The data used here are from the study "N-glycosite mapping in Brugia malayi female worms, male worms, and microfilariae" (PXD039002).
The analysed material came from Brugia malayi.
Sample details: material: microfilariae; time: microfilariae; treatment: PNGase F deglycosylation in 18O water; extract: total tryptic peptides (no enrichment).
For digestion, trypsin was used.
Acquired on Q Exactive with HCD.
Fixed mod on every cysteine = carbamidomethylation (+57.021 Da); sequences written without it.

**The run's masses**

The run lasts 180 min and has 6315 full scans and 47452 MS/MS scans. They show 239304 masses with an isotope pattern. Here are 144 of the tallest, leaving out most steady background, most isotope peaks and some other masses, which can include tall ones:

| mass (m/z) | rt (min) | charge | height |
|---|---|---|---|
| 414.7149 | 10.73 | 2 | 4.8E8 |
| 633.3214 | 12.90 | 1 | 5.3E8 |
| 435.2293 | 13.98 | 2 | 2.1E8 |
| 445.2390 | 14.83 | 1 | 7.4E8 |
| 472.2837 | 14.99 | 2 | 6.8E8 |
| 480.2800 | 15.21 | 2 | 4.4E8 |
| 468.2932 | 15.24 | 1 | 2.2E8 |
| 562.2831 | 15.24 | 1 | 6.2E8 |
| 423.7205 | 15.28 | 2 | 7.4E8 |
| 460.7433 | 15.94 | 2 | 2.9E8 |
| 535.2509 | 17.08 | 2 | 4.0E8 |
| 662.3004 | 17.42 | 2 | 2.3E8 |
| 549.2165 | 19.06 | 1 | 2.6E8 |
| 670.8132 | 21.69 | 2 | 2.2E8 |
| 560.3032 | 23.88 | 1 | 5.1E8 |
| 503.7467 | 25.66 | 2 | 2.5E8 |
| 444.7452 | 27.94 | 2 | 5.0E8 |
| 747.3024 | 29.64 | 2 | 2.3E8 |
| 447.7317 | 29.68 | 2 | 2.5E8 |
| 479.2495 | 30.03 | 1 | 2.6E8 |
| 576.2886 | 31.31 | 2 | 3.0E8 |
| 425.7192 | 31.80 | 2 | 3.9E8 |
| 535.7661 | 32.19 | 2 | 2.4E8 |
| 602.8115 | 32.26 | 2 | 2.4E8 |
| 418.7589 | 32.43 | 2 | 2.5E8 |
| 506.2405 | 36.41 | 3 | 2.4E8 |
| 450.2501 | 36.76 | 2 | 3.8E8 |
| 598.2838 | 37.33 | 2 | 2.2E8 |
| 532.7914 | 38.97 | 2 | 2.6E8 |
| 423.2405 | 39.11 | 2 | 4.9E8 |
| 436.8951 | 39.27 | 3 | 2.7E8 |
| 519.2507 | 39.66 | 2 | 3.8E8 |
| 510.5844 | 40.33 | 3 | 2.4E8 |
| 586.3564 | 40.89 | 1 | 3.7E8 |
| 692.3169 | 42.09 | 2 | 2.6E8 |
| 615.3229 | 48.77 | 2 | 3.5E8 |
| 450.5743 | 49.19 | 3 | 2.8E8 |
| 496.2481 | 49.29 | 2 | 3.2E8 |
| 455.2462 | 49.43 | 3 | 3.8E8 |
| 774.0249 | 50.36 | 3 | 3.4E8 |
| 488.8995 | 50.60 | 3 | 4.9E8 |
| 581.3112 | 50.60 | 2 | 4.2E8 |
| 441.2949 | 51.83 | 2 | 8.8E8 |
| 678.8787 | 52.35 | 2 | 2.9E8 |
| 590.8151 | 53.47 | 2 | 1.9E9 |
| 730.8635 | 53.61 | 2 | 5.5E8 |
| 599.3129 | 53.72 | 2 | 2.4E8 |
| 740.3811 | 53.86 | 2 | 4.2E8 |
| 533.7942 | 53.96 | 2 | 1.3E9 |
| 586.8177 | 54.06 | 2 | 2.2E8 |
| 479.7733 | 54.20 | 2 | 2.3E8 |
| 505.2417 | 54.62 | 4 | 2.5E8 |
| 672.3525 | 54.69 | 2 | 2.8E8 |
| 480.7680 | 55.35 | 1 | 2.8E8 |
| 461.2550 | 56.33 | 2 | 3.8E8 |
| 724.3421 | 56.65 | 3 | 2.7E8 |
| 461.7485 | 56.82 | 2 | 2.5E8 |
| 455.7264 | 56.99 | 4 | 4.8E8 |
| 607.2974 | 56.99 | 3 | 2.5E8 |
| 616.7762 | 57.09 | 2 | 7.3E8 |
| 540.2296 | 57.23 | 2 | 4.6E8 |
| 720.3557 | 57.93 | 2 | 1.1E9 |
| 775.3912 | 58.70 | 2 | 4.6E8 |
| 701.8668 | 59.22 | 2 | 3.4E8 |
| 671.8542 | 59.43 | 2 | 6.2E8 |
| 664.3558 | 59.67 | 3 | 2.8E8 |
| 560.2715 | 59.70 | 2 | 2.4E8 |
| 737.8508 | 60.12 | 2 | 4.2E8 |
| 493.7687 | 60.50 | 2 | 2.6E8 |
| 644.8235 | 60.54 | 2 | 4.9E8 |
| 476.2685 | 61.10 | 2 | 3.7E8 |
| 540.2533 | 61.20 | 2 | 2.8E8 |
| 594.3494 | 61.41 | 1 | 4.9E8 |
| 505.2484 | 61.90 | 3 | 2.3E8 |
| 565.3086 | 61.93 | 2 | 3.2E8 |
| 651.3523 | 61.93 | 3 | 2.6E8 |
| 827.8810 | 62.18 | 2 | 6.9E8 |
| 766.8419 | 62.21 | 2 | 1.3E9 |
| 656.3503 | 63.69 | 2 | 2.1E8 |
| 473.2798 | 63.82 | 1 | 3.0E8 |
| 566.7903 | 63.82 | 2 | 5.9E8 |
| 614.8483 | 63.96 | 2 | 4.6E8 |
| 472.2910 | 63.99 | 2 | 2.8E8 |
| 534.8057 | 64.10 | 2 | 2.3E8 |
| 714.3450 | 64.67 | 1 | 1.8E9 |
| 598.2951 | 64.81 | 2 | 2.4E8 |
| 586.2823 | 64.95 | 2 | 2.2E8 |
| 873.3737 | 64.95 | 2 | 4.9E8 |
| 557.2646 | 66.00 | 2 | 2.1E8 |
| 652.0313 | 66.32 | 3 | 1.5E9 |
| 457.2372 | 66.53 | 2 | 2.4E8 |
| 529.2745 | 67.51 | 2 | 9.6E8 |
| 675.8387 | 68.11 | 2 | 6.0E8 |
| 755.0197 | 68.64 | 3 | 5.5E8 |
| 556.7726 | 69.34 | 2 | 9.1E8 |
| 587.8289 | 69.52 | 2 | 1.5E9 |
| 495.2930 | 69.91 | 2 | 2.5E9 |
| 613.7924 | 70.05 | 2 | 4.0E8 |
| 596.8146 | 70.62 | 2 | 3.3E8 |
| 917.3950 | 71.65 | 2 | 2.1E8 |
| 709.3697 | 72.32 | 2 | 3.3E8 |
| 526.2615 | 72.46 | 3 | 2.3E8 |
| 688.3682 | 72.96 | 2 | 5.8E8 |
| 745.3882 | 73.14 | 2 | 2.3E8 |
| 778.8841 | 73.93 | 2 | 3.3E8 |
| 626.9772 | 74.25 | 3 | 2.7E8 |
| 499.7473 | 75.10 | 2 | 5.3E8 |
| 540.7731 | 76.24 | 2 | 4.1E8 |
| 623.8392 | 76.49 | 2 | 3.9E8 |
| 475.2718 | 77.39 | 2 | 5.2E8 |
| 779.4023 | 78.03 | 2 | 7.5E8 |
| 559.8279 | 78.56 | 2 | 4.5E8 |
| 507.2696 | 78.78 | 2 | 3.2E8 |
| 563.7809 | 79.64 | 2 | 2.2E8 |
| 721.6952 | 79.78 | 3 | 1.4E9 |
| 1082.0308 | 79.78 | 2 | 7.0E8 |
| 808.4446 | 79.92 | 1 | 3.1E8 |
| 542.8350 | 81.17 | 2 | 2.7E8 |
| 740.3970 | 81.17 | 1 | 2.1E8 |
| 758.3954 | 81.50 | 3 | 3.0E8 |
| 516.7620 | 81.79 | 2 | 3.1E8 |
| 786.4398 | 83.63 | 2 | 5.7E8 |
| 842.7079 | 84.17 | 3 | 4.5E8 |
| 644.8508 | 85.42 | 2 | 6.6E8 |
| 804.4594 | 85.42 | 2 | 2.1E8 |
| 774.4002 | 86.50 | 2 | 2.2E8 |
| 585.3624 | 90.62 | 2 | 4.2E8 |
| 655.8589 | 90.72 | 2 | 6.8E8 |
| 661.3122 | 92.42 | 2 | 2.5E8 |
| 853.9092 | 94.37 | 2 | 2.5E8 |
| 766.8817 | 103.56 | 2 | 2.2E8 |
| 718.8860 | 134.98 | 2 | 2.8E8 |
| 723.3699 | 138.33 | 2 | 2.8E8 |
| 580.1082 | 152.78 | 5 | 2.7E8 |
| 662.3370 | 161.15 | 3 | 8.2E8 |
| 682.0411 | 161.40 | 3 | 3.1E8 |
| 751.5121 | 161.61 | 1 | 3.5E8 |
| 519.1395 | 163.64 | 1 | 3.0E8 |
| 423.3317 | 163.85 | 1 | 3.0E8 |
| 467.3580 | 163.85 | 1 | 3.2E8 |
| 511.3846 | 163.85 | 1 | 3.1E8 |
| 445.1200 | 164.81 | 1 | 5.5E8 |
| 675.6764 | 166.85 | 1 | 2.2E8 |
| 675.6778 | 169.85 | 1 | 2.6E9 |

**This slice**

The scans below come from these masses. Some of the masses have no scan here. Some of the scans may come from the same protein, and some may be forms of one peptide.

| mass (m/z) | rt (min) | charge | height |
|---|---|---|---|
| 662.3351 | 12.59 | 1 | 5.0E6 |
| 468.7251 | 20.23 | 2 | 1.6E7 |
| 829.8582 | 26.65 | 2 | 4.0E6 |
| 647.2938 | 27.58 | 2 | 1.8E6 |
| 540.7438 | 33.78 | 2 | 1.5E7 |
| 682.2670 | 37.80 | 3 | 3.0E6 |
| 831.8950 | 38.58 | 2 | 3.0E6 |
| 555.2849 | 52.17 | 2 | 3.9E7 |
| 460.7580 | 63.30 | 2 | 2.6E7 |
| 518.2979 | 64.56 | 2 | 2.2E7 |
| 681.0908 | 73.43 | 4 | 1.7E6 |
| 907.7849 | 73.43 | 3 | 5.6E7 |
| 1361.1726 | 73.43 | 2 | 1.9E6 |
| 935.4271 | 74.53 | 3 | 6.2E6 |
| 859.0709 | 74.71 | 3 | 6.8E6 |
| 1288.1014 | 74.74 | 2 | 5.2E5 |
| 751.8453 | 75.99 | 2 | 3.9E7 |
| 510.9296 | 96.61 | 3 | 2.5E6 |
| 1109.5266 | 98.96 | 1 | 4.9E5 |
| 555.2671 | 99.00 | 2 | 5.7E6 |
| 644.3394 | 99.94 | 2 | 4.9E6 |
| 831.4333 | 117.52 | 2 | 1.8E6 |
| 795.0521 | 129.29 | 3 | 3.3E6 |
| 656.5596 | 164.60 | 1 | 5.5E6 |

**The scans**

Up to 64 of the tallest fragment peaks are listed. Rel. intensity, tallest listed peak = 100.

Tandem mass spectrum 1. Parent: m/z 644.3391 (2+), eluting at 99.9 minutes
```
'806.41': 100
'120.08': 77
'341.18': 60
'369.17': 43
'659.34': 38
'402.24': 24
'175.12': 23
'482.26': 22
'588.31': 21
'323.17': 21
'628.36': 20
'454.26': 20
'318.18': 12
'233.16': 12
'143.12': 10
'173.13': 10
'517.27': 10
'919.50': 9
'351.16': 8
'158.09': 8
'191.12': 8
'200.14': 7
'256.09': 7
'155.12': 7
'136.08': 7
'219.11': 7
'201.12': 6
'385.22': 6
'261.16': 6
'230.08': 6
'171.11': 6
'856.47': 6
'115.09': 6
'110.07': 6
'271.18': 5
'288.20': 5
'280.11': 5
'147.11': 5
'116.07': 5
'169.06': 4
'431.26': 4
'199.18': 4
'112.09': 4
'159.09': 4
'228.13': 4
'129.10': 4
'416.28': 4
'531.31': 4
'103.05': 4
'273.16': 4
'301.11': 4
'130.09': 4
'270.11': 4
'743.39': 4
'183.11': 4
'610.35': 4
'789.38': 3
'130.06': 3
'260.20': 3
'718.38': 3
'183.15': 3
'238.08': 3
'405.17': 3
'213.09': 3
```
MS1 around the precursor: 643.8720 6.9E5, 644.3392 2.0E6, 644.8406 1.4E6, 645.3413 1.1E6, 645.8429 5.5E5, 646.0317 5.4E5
Ranking:
  [-17.0265]-QGSLIFAADNLR (confidence 0.99)
From: Bm8924 (Bm8924, A0A7I4NNF9)
Assigned peaks:
immonium R-NH3: 112.09
immonium F: 120.08
y1-NH3+: 158.09
b2+: 169.06
internal SL-CO: 173.13
y1+: 175.12
internal SL-H2O: 183.11
internal FA-CO: 191.12
internal NL-CO: 200.14
internal SL: 201.12
internal FA: 219.11
internal NL: 228.13
internal DN: 230.08
internal IF-CO: 233.16
b3-H2O+: 238.08
b3+: 256.09
internal IF: 261.16
y2-NH3+: 271.18
y2+: 288.20
internal ADN: 301.11
a4+: 341.18
b4-H2O+: 351.16
b4+: 369.17
y3-NH3+: 385.22
y3+: 402.24
internal FAAD: 405.17
a5+: 454.26
b5+: 482.26
y4+: 517.27
y5+: 588.31
y6+: 659.34
y7-NH3+: 789.38
y7+: 806.41
y8+: 919.50

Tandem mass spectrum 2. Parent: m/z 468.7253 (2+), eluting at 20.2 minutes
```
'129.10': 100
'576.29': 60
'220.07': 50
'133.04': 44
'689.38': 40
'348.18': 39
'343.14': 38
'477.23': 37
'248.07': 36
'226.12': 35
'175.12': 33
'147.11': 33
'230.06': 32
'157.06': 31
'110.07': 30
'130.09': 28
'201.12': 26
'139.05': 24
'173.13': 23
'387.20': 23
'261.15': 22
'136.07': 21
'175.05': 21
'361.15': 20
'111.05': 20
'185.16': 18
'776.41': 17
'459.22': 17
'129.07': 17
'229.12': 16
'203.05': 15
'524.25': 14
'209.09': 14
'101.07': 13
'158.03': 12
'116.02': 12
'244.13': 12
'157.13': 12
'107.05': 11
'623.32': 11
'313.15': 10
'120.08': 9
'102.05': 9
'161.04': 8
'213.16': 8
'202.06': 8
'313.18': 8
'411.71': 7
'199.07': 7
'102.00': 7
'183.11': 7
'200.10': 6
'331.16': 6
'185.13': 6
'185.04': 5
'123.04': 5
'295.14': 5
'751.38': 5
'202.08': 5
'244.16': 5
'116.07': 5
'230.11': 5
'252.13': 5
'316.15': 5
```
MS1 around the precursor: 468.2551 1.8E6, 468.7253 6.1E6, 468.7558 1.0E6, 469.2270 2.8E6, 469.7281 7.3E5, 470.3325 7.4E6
Ranking:
  CSIVESNK (confidence 0.99)
From: Bm8924 (Bm8924, A0A7I4NNF9)
Assigned peaks:
immonium E: 102.05
y1-H2O+: 129.10
y1-NH3+: 130.09
a1+: 133.04
y1+: 147.11
internal SI-CO: 173.13
internal SI-H2O: 183.11
internal IV-CO: 185.16
internal SI: 201.12
internal SN: 202.08
internal IV: 213.16
a2+: 220.07
internal VE: 229.12
b2-H2O+: 230.06
y4-H2O++: 230.11
y2-NH3+: 244.13
b2+: 248.07
y2+: 261.15
internal VES: 316.15
y3-NH3+: 331.16
b3-H2O+: 343.14
y3+: 348.18
b3+: 361.15
y4-H2O+: 459.22
y4+: 477.23
y5+: 576.29
y6+: 689.38
y7+: 776.41

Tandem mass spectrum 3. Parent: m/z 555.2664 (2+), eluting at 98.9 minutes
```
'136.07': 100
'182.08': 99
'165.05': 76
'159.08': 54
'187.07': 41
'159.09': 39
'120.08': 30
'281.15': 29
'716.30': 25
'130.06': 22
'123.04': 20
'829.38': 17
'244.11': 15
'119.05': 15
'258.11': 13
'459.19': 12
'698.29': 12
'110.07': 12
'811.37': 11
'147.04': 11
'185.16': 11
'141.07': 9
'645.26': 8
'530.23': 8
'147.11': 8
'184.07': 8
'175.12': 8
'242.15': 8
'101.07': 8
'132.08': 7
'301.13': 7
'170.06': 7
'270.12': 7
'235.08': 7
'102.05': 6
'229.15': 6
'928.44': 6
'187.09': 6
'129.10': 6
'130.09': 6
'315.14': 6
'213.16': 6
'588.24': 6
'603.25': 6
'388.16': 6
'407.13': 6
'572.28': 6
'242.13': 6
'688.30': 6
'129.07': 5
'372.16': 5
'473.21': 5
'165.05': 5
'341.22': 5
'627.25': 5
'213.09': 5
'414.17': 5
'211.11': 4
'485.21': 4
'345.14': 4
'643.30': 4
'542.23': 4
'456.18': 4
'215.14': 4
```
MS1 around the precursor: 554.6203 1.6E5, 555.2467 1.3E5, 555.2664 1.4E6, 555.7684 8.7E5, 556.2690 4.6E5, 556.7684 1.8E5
Ranking:
  DAASGWGAIVY (confidence 0.99)
From: Proteasome subunit beta (bma-pbs-3, A0A0J9XMN8)
Assigned peaks:
internal GA-CO: 101.07
internal GA: 129.07
immonium Y: 136.07
a2+: 159.08
immonium W: 159.09
y1+: 182.08
internal IV-CO: 185.16
b2+: 187.07
internal IV: 213.16
internal GAI: 242.15
internal GW: 244.11
b3+: 258.11
y2+: 281.15
internal GWG: 301.13
internal WGA: 315.14
internal GAIV: 341.22
b4+: 345.14
internal GWGA: 372.16
internal SGWG: 388.16
b6+: 588.24
b7-H2O+: 627.25
b7+: 645.26
a8+: 688.30
b8-H2O+: 698.29
b8+: 716.30
b9-H2O+: 811.37
b9+: 829.38
b10+: 928.44

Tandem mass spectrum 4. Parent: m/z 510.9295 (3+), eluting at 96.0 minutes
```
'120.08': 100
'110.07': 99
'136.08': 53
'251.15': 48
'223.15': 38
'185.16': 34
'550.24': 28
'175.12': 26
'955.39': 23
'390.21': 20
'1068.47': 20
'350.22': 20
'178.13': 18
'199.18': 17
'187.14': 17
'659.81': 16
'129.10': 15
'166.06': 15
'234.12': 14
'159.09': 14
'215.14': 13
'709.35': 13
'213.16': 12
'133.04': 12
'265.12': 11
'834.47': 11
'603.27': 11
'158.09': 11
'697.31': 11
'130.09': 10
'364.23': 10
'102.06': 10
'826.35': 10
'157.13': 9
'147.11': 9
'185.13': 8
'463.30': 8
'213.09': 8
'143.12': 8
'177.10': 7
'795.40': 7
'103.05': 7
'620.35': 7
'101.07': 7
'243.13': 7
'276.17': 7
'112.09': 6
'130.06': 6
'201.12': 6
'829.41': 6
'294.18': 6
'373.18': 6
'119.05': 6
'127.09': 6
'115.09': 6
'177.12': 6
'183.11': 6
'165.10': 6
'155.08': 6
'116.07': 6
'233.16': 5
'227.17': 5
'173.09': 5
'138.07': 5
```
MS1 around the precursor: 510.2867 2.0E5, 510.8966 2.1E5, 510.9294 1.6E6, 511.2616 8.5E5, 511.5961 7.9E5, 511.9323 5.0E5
Ranking:
  IVLHIEEFCNTR (confidence 0.99)
From: Bm8924 (Bm8924, A0A7I4NNF9)
Assigned peaks:
immonium E: 102.06
immonium H: 110.07
immonium R-NH3: 112.09
immonium F: 120.08
immonium C(cam): 133.04
y1-NH3+: 158.09
y1+: 175.12
a2+: 185.16
b2+: 213.16
internal IE-CO: 215.14
internal LH-CO: 223.15
internal IE: 243.13
internal LH: 251.15
y2+: 276.17
internal VLH: 350.22
internal LHI: 364.23
y3-NH3+: 373.18
y3+: 390.21
b4+: 463.30
y4+: 550.24
y9++: 603.27
y10++: 659.81
y5+: 697.31
y11++: 709.35
y6+: 826.35
b7+: 834.47
y7+: 955.39
y8+: 1068.47

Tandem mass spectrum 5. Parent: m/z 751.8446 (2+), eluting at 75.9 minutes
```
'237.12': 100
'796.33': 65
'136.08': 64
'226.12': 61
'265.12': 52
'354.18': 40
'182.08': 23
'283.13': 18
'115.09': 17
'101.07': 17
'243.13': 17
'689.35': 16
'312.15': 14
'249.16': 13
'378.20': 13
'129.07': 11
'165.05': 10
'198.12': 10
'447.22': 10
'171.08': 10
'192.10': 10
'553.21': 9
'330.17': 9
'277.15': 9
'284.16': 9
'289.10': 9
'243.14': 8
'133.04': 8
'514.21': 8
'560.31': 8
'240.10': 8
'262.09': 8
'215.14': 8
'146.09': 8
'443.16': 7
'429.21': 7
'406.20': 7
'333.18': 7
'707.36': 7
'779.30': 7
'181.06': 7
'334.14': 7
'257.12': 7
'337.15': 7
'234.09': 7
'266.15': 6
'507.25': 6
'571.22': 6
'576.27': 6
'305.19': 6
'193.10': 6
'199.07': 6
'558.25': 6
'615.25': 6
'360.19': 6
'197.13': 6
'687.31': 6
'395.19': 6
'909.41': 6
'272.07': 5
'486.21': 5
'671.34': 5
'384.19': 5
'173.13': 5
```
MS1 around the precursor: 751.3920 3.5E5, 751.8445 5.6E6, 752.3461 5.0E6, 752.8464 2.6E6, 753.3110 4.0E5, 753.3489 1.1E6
Ranking:
  TYLESLPQQCTY (confidence 0.99)
From: Bm8924 (Bm8924, A0A7I4NNF9)
Assigned peaks:
immonium Q: 101.07
immonium C(cam): 133.04
immonium Y: 136.08
y1+: 182.08
internal PQ-CO: 198.12
internal LE-CO: 215.14
internal PQ: 226.12
internal CT-CO: 234.09
a2+: 237.12
internal LE: 243.13
internal YL-CO: 249.16
internal QQ: 257.12
internal CT: 262.09
b2+: 265.12
internal YL: 277.15
y2+: 283.13
internal QC: 289.10
internal LES-H2O: 312.15
internal LES: 330.17
internal PQQ: 354.18
b3-H2O+: 360.19
b3+: 378.20
internal YLE: 406.20
y3+: 443.16
b4+: 507.25
internal PQQC: 514.21
y4-H2O+: 553.21
y4+: 571.22
b5-H2O+: 576.27
internal PQQCT: 615.25
b6-H2O+: 689.35
b6+: 707.36
y6-NH3+: 779.30
y6+: 796.33
y7+: 909.41

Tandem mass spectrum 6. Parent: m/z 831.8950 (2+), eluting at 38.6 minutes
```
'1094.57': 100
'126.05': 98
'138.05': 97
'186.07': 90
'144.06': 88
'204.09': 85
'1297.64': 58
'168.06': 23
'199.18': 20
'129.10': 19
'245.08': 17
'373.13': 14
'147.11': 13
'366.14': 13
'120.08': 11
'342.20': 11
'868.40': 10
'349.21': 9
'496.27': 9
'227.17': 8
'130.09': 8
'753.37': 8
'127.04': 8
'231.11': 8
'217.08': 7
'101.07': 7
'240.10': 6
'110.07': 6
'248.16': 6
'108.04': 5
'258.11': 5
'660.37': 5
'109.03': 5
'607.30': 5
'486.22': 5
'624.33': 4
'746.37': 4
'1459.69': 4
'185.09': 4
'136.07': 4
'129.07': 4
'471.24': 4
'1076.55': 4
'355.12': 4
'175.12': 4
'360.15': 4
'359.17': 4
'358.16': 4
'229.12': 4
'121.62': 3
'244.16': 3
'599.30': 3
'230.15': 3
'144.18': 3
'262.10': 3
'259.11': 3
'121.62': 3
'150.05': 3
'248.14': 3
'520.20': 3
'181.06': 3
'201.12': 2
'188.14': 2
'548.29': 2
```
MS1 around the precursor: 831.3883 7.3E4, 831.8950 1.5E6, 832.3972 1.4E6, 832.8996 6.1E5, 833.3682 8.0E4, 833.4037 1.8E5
Ranking:
  IIDEQFTTK with O-linked sugar of composition HexNAc2Hex1 (+568.212 Da) (unlocalised) (confidence 0.90)
From: Bm8924 (Bm8924, A0A7I4NNF9)
Assigned peaks:
immonium Q: 101.07
immonium F: 120.08
y1-H2O+: 129.10
y1-NH3+: 130.09
ox HexNAc fragment: 138.05
ox HexNAc fragment: 144.06
y1+: 147.11
ox HexNAc-2H2O: 168.06
ox HexNAc-H2O: 186.07
a2+: 199.18
internal ID-CO: 201.12
ox HexNAc: 204.09
internal DE-CO: 217.08
b2+: 227.17
internal ID: 229.12
y2-H2O+: 230.15
internal EQ-H2O: 240.10
internal DE: 245.08
y2+: 248.16
internal EQ: 258.11
b3+: 342.20
y3+: 349.21
internal DEQ-H2O: 355.12
internal IDE: 358.16
ox HexHexNAc: 366.14
internal DEQ: 373.13
b4+: 471.24
internal IDEQ: 486.22
y4+: 496.27
internal DEQF: 520.20
b5+: 599.30
y5-NH3+: 607.30
y5+: 624.33
b6+: 746.37
y6+: 753.37
y7+: 868.40
Y0+: 1094.57
Y1+: 1297.64

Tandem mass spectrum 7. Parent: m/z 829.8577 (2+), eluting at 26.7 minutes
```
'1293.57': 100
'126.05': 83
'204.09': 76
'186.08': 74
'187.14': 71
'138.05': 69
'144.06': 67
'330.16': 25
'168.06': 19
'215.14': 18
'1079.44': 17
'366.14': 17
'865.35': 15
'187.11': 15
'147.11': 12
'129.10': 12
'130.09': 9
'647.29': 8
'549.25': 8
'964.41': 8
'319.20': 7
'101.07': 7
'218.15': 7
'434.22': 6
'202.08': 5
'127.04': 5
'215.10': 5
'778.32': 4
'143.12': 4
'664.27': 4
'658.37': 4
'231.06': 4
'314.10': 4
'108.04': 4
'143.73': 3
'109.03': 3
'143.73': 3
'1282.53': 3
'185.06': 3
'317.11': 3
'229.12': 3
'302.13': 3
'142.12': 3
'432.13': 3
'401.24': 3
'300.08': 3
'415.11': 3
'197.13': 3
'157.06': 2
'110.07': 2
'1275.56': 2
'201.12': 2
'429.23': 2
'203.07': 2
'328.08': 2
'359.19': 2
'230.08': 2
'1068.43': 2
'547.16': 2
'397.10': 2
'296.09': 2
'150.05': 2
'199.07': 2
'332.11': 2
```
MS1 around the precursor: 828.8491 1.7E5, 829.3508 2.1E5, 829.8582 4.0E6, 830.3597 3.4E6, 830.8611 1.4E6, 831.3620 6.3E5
Ranking:
  TIDVSNDDDTAK and O-linked sugar of composition HexNAc1Hex1 (+365.132 Da), position not fixed by the fragments (confidence 0.90)
From: Bm8924 (Bm8924, A0A7I4NNF9)
Assigned peaks:
y1-H2O+: 129.10
y1-NH3+: 130.09
ox HexNAc fragment: 138.05
ox HexNAc fragment: 144.06
y1+: 147.11
ox HexNAc-2H2O: 168.06
ox HexNAc-H2O: 186.08
internal VS: 187.11
a2+: 187.14
b2-H2O+: 197.13
y2-NH3+: 201.12
internal SN: 202.08
internal DD-CO: 203.07
ox HexNAc: 204.09
internal DV: 215.10
b2+: 215.14
y2+: 218.15
internal ID: 229.12
internal ND: 230.08
internal DD: 231.06
internal DVS: 302.13
internal DDT-H2O: 314.10
internal SND: 317.11
y3+: 319.20
b3+: 330.16
internal DDT: 332.11
ox HexHexNAc: 366.14
a4+: 401.24
b4+: 429.23
internal SNDD: 432.13
y4+: 434.22
y5+: 549.25
Y0++: 647.29
y6+: 664.27
y7+: 778.32
y8+: 865.35
y9+: 964.41
y10+: 1079.44
Y0+: 1293.57

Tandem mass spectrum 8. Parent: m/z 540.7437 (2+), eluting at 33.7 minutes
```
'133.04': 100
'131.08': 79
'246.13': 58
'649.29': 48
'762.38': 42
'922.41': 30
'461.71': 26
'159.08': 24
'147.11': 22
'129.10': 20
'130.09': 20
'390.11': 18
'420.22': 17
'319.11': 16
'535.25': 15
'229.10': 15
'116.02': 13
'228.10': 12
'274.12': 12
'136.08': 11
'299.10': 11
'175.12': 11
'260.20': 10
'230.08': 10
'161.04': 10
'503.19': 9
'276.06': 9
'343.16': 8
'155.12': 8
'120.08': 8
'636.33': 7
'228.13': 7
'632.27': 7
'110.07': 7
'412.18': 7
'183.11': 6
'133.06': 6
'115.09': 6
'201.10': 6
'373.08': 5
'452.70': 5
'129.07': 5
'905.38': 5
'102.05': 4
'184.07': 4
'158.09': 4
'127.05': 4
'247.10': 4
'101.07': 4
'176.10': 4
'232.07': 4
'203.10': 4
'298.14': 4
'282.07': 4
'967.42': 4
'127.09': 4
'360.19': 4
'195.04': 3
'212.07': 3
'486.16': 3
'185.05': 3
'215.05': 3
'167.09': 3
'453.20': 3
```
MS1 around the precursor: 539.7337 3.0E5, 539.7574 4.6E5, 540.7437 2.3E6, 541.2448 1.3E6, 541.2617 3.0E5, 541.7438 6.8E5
Ranking:
  SACLNDCLK (confidence 0.99)
From: Bm8924 (Bm8924, A0A7I4NNF9)
Assigned peaks:
y1-H2O+: 129.10
y1-NH3+: 130.09
a2+: 131.08
immonium C(cam): 133.04
y1+: 147.11
b2+: 159.08
internal LN: 228.13
internal ND: 230.08
internal AC: 232.07
internal CL-CO: 246.13
y2+: 260.20
internal CL: 274.12
internal DC: 276.06
b3+: 319.11
internal LND: 343.16
internal NDC: 390.11
y3+: 420.22
y7-H2O++: 452.70
y7-NH3++: 453.20
y7++: 461.71
internal CLND: 503.19
y4+: 535.25
y5-NH3+: 632.27
y5+: 649.29
y6+: 762.38
y7-NH3+: 905.38
y7+: 922.41

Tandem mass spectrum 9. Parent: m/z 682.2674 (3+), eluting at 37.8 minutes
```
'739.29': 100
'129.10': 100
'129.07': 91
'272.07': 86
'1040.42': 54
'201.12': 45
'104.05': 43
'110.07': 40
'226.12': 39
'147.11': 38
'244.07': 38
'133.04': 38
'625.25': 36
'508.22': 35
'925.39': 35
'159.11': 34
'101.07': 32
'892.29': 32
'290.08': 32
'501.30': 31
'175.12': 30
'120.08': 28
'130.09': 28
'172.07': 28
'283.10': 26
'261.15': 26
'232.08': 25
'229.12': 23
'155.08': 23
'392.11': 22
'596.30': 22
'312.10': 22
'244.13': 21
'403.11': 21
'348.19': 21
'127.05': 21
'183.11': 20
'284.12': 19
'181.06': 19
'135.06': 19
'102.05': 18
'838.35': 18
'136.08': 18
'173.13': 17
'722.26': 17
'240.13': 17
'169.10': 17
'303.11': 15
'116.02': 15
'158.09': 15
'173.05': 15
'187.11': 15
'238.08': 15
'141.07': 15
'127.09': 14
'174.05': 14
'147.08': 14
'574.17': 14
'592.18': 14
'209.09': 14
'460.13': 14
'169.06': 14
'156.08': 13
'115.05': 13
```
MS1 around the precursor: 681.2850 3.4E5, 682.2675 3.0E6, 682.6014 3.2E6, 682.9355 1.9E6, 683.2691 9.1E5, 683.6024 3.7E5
Ranking:
  ECMGNQGDIDSVNN[+0.9840]CSNK with an M+2 precursor (confidence 0.60)
  ECMGNQGDIDSVN[+0.9840]NCSNK with an M+2 precursor (confidence 0.30)
From: Bm8924 (Bm8924, A0A7I4NNF9)
Assigned peaks for the first candidate:
immonium Q: 101.07
a1+: 102.05
immonium M: 104.05
y1-H2O+: 129.10
y1-NH3+: 130.09
immonium C(cam): 133.04
y1+: 147.11
y2-NH3+: 244.13
y2+: 261.15
b2-H2O+: 272.07
b2+: 290.08
internal MGN: 303.11
y3+: 348.19
b3-H2O+: 403.11
b4-H2O+: 460.13
y4+: 508.22
b5-H2O+: 574.17
b5+: 592.18
y11-NH3++: 625.25
b8+: 892.29

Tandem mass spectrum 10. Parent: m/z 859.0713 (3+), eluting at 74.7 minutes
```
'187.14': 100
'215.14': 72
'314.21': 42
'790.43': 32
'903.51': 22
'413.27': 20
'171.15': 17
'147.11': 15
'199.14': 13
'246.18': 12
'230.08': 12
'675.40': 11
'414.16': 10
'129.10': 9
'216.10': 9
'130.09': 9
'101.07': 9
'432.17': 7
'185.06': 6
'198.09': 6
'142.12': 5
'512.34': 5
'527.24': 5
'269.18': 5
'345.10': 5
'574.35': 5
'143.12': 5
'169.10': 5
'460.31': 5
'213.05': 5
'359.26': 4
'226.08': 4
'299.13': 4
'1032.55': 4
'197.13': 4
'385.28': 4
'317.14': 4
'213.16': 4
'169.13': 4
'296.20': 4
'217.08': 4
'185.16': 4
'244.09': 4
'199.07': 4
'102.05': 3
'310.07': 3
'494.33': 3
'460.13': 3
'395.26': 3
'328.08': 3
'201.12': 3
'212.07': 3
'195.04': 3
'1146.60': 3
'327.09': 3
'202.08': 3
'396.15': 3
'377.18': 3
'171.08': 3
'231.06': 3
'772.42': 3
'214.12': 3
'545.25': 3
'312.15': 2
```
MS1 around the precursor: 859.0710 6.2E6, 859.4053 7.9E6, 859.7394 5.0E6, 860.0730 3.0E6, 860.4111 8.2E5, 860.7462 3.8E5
Ranking:
  TIVVVNDDDNDNDNEIDTNTIVK (confidence 0.99)
From: Bm8924 (Bm8924, A0A7I4NNF9)
Assigned peaks:
immonium E: 102.05
y1-H2O+: 129.10
y1-NH3+: 130.09
y1+: 147.11
internal VV-CO: 171.15
internal IV-CO: 185.16
a2+: 187.14
b2-H2O+: 197.13
internal TN-H2O: 198.09
internal DT-H2O: 199.07
internal VV: 199.14
internal ND-CO: 202.08
internal IV: 213.16
internal VN: 214.12
b2+: 215.14
internal TN: 216.10
internal DT: 217.08
internal NE-H2O: 226.08
internal ND: 230.08
internal DD: 231.06
internal NE: 244.09
y2+: 246.18
b3-H2O+: 296.20
internal TNT-H2O: 299.13
b3+: 314.21
internal TNT: 317.14
internal NDD: 345.10
y3+: 359.26
a4+: 385.28
b4-H2O+: 395.26
b4+: 413.27
internal DTNT: 432.17
internal NDDD: 460.13
y4+: 460.31
b5-H2O+: 494.33
b5+: 512.34
y5+: 574.35
y6+: 675.40
y7-H2O+: 772.42
y7+: 790.43
y8+: 903.51
y9+: 1032.55
y10+: 1146.60

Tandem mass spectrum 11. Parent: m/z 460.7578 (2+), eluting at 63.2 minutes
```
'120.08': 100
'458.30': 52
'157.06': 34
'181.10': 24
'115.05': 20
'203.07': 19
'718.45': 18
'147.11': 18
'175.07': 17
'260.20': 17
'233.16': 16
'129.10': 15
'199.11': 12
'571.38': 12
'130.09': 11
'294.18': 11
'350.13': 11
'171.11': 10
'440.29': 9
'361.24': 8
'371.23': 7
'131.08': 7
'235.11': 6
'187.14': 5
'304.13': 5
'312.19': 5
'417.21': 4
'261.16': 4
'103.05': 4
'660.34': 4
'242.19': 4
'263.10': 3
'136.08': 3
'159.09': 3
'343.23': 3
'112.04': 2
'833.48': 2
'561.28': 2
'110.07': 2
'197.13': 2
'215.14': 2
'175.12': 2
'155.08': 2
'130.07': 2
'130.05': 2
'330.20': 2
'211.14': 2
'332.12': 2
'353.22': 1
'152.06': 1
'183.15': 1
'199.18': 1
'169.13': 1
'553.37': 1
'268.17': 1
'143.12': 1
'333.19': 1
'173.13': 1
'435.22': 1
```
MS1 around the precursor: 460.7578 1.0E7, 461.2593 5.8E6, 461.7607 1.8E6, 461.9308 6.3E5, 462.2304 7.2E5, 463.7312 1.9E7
Ranking:
  SDFLPTLK (confidence 0.50)
  SDLFPTIK (confidence 0.25)
Assigned peaks for the first candidate:
immonium F: 120.08
y1-H2O+: 129.10
y1-NH3+: 130.09
y1+: 147.11
internal PT-CO: 171.11
a2+: 175.07
internal PT-H2O: 181.10
internal LP-CO: 183.15
internal TL-CO: 187.14
internal TL-H2O: 197.13
internal PT: 199.11
b2+: 203.07
internal LP: 211.14
internal TL: 215.14
internal FL-CO: 233.16
internal DF-CO: 235.11
y2-H2O+: 242.19
y2+: 260.20
internal FL: 261.16
internal DF: 263.10
internal LPT-H2O: 294.18
internal LPT: 312.19
b3-H2O+: 332.12
y3-H2O+: 343.23
b3+: 350.13
y3+: 361.24
y4-H2O+: 440.29
y4+: 458.30
y5-H2O+: 553.37
y5+: 571.38
y6+: 718.45
y7+: 833.48

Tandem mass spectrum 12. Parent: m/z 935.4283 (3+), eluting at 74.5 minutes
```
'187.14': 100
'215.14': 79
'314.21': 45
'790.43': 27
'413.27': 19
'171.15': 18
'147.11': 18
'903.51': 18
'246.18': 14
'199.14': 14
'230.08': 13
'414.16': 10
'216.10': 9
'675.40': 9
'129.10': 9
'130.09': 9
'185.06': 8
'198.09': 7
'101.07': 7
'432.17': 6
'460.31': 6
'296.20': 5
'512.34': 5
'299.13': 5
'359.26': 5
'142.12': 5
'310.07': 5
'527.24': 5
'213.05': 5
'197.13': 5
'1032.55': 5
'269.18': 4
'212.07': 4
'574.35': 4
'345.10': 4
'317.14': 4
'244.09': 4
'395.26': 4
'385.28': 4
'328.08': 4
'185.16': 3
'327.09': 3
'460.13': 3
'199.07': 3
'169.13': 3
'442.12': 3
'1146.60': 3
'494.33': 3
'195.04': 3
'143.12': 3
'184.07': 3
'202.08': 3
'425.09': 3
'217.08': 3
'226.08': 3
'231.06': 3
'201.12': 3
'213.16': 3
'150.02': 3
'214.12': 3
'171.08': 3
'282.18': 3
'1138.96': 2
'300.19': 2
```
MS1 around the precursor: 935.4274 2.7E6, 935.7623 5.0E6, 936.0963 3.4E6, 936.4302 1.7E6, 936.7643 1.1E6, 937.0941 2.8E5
Ranking:
  TIVVVNDDDNDNDNDNEIDTNTIVK (confidence 0.99)
From: a variant or close relative of Bm8924 (Bm8924, A0A7I4NNF9)
Assigned peaks:
y1-H2O+: 129.10
y1-NH3+: 130.09
y1+: 147.11
internal VV-CO: 171.15
internal IV-CO: 185.16
a2+: 187.14
b2-H2O+: 197.13
internal TN-H2O: 198.09
internal DT-H2O: 199.07
internal VV: 199.14
internal ND-CO: 202.08
internal IV: 213.16
internal VN: 214.12
b2+: 215.14
internal TN: 216.10
internal DT: 217.08
internal NE-H2O: 226.08
internal ND: 230.08
internal DD: 231.06
internal NE: 244.09
y2+: 246.18
b3-H2O+: 296.20
internal TNT-H2O: 299.13
b3+: 314.21
internal TNT: 317.14
internal NDD: 345.10
y3+: 359.26
a4+: 385.28
b4-H2O+: 395.26
b4+: 413.27
internal DTNT: 432.17
internal NDDD: 460.13
y4+: 460.31
b5-H2O+: 494.33
b5+: 512.34
y5+: 574.35
y6+: 675.40
y7+: 790.43
y8+: 903.51
y9+: 1032.55
y10+: 1146.60

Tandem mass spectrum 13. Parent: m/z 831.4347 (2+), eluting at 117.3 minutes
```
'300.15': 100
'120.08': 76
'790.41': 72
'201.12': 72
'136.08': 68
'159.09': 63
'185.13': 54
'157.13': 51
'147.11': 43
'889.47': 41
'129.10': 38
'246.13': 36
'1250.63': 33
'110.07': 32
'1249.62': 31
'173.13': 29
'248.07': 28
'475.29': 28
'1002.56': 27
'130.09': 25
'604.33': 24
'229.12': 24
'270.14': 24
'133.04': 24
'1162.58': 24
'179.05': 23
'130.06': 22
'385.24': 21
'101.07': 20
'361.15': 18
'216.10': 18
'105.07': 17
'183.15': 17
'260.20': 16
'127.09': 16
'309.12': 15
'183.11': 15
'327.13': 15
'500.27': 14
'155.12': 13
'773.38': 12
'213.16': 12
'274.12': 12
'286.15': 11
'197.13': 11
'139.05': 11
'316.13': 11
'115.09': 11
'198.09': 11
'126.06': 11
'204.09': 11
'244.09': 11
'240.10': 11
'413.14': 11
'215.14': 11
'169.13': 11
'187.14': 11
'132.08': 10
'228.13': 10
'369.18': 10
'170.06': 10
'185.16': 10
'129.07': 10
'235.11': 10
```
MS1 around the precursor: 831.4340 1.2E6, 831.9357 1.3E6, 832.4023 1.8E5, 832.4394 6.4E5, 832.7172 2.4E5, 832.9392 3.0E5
Ranking:
  LADLSCLVWENTLK (confidence 0.99)
From: Enhancer of rudimentary homolog (Bm5886, A0A1P6C610)
Assigned peaks:
y1-H2O+: 129.10
y1-NH3+: 130.09
immonium C(cam): 133.04
y1+: 147.11
a2+: 157.13
immonium W: 159.09
b2+: 185.13
y2+: 260.20
b3+: 300.15
internal LSC: 361.15
y4+: 475.29
b5+: 500.27
y5+: 604.33
b7+: 773.38
y6+: 790.41
y7+: 889.47
y8+: 1002.56
y9+: 1162.58
y10+: 1249.62
y10+ M+1: 1250.63

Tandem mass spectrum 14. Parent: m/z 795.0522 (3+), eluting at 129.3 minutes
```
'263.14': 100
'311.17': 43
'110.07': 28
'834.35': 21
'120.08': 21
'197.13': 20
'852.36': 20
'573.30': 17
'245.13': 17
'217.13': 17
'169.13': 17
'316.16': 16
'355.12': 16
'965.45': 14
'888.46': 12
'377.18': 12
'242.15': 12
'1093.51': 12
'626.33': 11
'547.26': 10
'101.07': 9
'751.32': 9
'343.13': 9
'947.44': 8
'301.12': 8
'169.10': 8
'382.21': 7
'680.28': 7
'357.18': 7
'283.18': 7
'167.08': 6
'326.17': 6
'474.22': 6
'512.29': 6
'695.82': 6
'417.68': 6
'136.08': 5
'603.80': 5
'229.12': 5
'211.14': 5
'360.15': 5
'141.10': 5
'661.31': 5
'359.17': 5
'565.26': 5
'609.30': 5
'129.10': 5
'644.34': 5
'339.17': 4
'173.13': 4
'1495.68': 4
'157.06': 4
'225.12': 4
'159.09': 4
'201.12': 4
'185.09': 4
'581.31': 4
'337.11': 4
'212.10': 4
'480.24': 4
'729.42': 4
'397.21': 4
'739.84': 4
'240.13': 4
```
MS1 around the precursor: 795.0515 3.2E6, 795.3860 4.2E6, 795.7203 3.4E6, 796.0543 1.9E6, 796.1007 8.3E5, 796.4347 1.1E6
Ranking:
  CGHPLDATIQLDSSPFAPVNPF (confidence 0.99)
From: Bm8924 (Bm8924, A0A7I4NNF9)
Assigned peaks:
immonium Q: 101.07
immonium H: 110.07
immonium F: 120.08
internal AP-CO: 141.10
internal SP-H2O: 167.08
internal AP: 169.10
internal PV-CO: 169.13
internal SP: 185.09
internal PV: 197.13
internal LD-CO: 201.12
internal PL: 211.14
internal NP: 212.10
internal LD: 229.12
internal IQ: 242.15
y2-H2O+: 245.13
y2+: 263.14
internal PVN: 311.17
internal PFA: 316.16
internal PLD: 326.17
b3-H2O+: 337.11
b3+: 355.12
internal QLD: 357.18
y3-H2O+: 359.17
y3-NH3+: 360.15
y3+: 377.18
internal APVN: 382.21
internal PLDA: 397.21
b8-H2O++: 417.68
b9-H2O++: 474.22
internal PFAPV: 512.29
b10++: 547.26
b5+: 565.26
y5+: 573.30
b11++: 603.80
internal PFAPVN: 626.33
y6+: 644.34
b12++: 661.31
b6+: 680.28
b13-H2O++: 695.82
b14-NH3++: 739.84
b7+: 751.32
b8-H2O+: 834.35
b8+: 852.36
y8+: 888.46
b9-H2O+: 947.44
b9+: 965.45
b10+: 1093.51
b14+: 1495.68

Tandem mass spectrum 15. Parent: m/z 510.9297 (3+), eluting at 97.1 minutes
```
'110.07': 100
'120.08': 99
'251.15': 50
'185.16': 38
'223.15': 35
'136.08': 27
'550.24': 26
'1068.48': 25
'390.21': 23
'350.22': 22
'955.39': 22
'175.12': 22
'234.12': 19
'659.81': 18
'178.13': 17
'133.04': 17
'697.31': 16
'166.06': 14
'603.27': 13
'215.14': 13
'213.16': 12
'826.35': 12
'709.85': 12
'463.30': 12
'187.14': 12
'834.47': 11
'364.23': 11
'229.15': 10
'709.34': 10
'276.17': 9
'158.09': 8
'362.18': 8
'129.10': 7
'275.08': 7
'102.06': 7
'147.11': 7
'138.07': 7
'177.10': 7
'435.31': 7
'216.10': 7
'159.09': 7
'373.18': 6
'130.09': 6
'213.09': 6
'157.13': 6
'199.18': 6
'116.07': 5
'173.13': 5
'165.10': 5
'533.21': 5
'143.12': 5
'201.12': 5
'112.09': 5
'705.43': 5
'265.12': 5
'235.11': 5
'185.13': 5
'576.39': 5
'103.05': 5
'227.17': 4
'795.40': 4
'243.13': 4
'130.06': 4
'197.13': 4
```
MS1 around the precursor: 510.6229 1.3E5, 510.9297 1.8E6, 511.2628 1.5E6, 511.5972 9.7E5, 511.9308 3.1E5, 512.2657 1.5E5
Same precursor as scan 4. Recurring here: scan 4's y4+, y5+, y6+, y7+, y8+, y9++, y10++ and y11++.
Ranking:
  IVLHIEEFCNTR (confidence 0.99)
From: Bm8924 (Bm8924, A0A7I4NNF9)
Assigned peaks:
immonium E: 102.06
immonium H: 110.07
immonium R-NH3: 112.09
immonium F: 120.08
immonium C(cam): 133.04
y1-NH3+: 158.09
y1+: 175.12
a2+: 185.16
b2+: 213.16
internal IE-CO: 215.14
internal NT: 216.10
internal LH-CO: 223.15
internal IE: 243.13
internal LH: 251.15
internal CN: 275.08
y2+: 276.17
internal VLH: 350.22
internal LHI: 364.23
y3-NH3+: 373.18
y3+: 390.21
a4+: 435.31
b4+: 463.30
y4-NH3+: 533.21
y4+: 550.24
b5+: 576.39
y9++: 603.27
y10++: 659.81
y5+: 697.31
b6+: 705.43
y11++: 709.34
y11++ M+1: 709.85
y6+: 826.35
b7+: 834.47
y7+: 955.39
y8+: 1068.48

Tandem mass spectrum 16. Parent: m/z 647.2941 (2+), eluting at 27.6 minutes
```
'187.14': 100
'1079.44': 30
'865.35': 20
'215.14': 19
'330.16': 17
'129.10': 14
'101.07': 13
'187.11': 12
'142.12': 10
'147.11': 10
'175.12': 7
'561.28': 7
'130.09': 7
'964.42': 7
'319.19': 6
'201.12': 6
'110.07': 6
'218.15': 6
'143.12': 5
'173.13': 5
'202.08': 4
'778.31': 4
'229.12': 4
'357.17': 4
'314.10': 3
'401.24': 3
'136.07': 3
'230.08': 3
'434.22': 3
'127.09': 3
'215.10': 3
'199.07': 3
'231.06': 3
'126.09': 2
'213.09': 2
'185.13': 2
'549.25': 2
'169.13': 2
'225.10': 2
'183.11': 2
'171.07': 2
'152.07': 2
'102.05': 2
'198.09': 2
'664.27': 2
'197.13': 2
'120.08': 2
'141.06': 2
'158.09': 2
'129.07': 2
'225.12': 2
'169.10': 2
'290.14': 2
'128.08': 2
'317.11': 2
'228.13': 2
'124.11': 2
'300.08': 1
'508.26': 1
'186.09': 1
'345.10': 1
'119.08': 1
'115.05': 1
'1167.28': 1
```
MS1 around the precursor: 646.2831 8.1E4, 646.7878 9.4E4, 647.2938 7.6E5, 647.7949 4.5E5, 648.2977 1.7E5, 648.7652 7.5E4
Ranking:
  TIDVSNDDDTAK (confidence 0.99)
From: Bm8924 (Bm8924, A0A7I4NNF9)
Assigned peaks:
y1-H2O+: 129.10
y1-NH3+: 130.09
y1+: 147.11
internal VS-H2O: 169.10
internal VS: 187.11
a2+: 187.14
b2-H2O+: 197.13
y2-NH3+: 201.12
internal SN: 202.08
internal DV: 215.10
b2+: 215.14
y2+: 218.15
internal ID: 229.12
internal ND: 230.08
internal DD: 231.06
internal SND: 317.11
y3+: 319.19
b3+: 330.16
internal NDD: 345.10
y4+: 434.22
y5+: 549.25
y6+: 664.27
y7+: 778.31
y8+: 865.35
y9+: 964.42
y10+: 1079.44

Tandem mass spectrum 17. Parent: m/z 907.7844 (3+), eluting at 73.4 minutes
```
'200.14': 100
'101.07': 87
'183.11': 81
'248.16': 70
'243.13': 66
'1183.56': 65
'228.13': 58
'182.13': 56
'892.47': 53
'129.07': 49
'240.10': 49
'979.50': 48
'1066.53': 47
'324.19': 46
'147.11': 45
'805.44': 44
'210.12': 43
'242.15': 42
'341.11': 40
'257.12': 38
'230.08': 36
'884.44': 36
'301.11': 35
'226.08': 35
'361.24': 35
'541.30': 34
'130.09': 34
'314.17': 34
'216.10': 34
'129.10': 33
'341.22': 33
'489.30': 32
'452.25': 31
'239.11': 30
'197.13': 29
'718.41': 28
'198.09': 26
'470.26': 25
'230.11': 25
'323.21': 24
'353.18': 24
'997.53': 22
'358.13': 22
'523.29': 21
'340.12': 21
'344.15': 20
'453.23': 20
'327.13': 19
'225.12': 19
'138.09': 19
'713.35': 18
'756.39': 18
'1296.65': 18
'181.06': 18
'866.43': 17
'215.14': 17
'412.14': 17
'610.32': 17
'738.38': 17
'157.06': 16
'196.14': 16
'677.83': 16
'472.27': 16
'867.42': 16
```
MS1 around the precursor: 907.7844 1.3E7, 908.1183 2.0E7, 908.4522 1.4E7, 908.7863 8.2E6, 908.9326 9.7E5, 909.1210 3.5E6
Ranking:
  QVLEASQQLQNDALN[+0.9840]SSSSTQQLTK with an M+2 precursor (confidence 0.85)
From: Bm8924 (Bm8924, A0A7I4NNF9)
Assigned peaks:
a1+: 101.07
y1-H2O+: 129.10
y1-NH3+: 130.09
y1+: 147.11
internal LT-H2O: 197.13
internal SQ-H2O: 198.09
a2+: 200.14
b2-H2O+: 210.12
internal LT: 215.14
internal SQ: 216.10
internal LE-H2O: 225.12
b2+: 228.13
internal ND: 230.08
internal TQ: 230.11
internal QL: 242.15
internal LE: 243.13
y2+: 248.16
internal QQ: 257.12
internal NDA: 301.11
internal LEA: 314.17
b3-H2O+: 323.21
b3-NH3+: 324.19
b3+: 341.22
internal SQQ: 344.15
internal QND: 358.13
y3+: 361.24
b4-H2O+: 452.25
b4-NH3+: 453.23
b4+: 470.26
y4-NH3+: 472.27
y4+: 489.30
b5-H2O+: 523.29
b5+: 541.30
b6-H2O+: 610.32
y6+: 718.41
b7-H2O+: 738.38
b7+: 756.39
y7+: 805.44
b8-H2O+: 866.43
b8-NH3+: 867.42
b8+: 884.44
y8+: 892.47
y9+: 979.50
b9+: 997.53
y10+: 1066.53

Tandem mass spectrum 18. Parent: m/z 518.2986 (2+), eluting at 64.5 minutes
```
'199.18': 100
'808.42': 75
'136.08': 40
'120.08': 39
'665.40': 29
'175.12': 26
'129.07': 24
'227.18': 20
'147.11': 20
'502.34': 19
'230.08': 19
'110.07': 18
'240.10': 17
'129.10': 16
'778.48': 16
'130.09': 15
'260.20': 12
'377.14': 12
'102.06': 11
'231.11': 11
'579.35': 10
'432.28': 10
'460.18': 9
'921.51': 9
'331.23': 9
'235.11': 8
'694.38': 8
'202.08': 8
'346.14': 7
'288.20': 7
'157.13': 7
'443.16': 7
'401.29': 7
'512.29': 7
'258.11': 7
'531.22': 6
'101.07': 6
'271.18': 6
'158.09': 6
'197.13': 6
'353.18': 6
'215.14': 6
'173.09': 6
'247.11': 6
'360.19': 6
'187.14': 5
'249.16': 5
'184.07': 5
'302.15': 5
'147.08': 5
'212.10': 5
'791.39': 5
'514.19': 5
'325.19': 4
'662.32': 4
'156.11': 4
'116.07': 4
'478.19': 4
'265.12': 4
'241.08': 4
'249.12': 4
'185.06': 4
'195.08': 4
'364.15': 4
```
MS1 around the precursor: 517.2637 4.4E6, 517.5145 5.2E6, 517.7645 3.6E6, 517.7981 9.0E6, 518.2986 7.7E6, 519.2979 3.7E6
Ranking:
  EQIYTLLR (confidence 0.90)
From: Enhancer of rudimentary homolog (Bm5886, A0A1P6C610)
Assigned peaks:
immonium Q: 101.07
a1+: 102.06
immonium Y: 136.08
y1-NH3+: 158.09
y1+: 175.12
b2-H2O+: 240.10
b2-NH3+: 241.08
b2+: 258.11
y2-NH3+: 271.18
y2+: 288.20
b3-H2O+: 353.18
y3+: 401.29
y4+: 502.34
y5+: 665.40
y6+: 778.48
Likely also present: LINDFTALK, 2+, precursor 517.80. Ions: y1+ 147.11, b2+ 227.18, y2+ 260.20, y3+ 331.23, y4+ 432.28, y5+ 579.35, y6+ 694.38, y7+ 808.42, y8+ 921.51

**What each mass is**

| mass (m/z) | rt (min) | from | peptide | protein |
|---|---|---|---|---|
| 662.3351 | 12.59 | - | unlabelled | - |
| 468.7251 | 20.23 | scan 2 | CSIVESNK | Bm8924 (A0A7I4NNF9) |
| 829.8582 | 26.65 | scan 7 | TIDVSNDDDTAK, carrying O-linked sugar of composition HexNAc1Hex1 (+365.132 Da) at an undetermined site | Bm8924 (A0A7I4NNF9) |
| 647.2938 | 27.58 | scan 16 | TIDVSNDDDTAK | Bm8924 (A0A7I4NNF9) |
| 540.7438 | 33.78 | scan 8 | SACLNDCLK | Bm8924 (A0A7I4NNF9) |
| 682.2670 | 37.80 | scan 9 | ECMGNQGDIDSVNN[+0.9840]CSNK with an M+2 precursor (uncertain) | Bm8924 (A0A7I4NNF9) |
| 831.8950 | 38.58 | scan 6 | IIDEQFTTK, carrying O-linked sugar of composition HexNAc2Hex1 (+568.212 Da) at an undetermined site | Bm8924 (A0A7I4NNF9) |
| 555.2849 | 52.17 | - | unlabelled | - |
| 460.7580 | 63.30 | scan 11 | SDFLPTLK (only a guess) | - |
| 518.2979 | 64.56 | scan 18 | EQIYTLLR | Enhancer of rudimentary homolog (A0A1P6C610) |
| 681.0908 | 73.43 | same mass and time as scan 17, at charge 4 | QVLEASQQLQNDALN[+0.9840]SSSSTQQLTK with an M+2 precursor | Bm8924 (A0A7I4NNF9) |
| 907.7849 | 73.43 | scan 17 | QVLEASQQLQNDALN[+0.9840]SSSSTQQLTK with an M+2 precursor | Bm8924 (A0A7I4NNF9) |
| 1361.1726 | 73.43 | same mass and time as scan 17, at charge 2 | QVLEASQQLQNDALN[+0.9840]SSSSTQQLTK with an M+2 precursor | Bm8924 (A0A7I4NNF9) |
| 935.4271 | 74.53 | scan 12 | TIVVVNDDDNDNDNDNEIDTNTIVK | a variant or close relative of Bm8924 (A0A7I4NNF9) |
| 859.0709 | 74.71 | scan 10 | TIVVVNDDDNDNDNEIDTNTIVK | Bm8924 (A0A7I4NNF9) |
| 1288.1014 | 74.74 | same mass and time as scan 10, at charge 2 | TIVVVNDDDNDNDNEIDTNTIVK | Bm8924 (A0A7I4NNF9) |
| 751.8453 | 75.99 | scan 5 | TYLESLPQQCTY | Bm8924 (A0A7I4NNF9) |
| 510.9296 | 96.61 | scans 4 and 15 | IVLHIEEFCNTR | Bm8924 (A0A7I4NNF9) |
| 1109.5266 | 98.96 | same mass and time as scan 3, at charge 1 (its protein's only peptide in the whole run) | DAASGWGAIVY | bma-pbs-3 (rests on one peptide) |
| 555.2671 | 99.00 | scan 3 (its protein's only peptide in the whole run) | DAASGWGAIVY | bma-pbs-3 (rests on one peptide) |
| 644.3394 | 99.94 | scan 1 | [-17.0265]-QGSLIFAADNLR | Bm8924 (A0A7I4NNF9) |
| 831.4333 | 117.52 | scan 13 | LADLSCLVWENTLK | Enhancer of rudimentary homolog (A0A1P6C610) |
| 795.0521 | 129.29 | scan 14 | CGHPLDATIQLDSSPFAPVNPF | Bm8924 (A0A7I4NNF9) |
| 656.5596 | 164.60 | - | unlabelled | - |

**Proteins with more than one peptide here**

- Scans 1, 2, 4, 5, 6, 7, 8, 9, 10, 12, 14, 15, 16 and 17: 12 peptides of Bm8924 (Bm8924, A0A7I4NNF9) or of its close relatives.
- Scans 13 and 18: 2 peptides of Enhancer of rudimentary homolog (Bm5886, A0A1P6C610). These scans cover residues 65-78 and 90-97 of its 102 residues.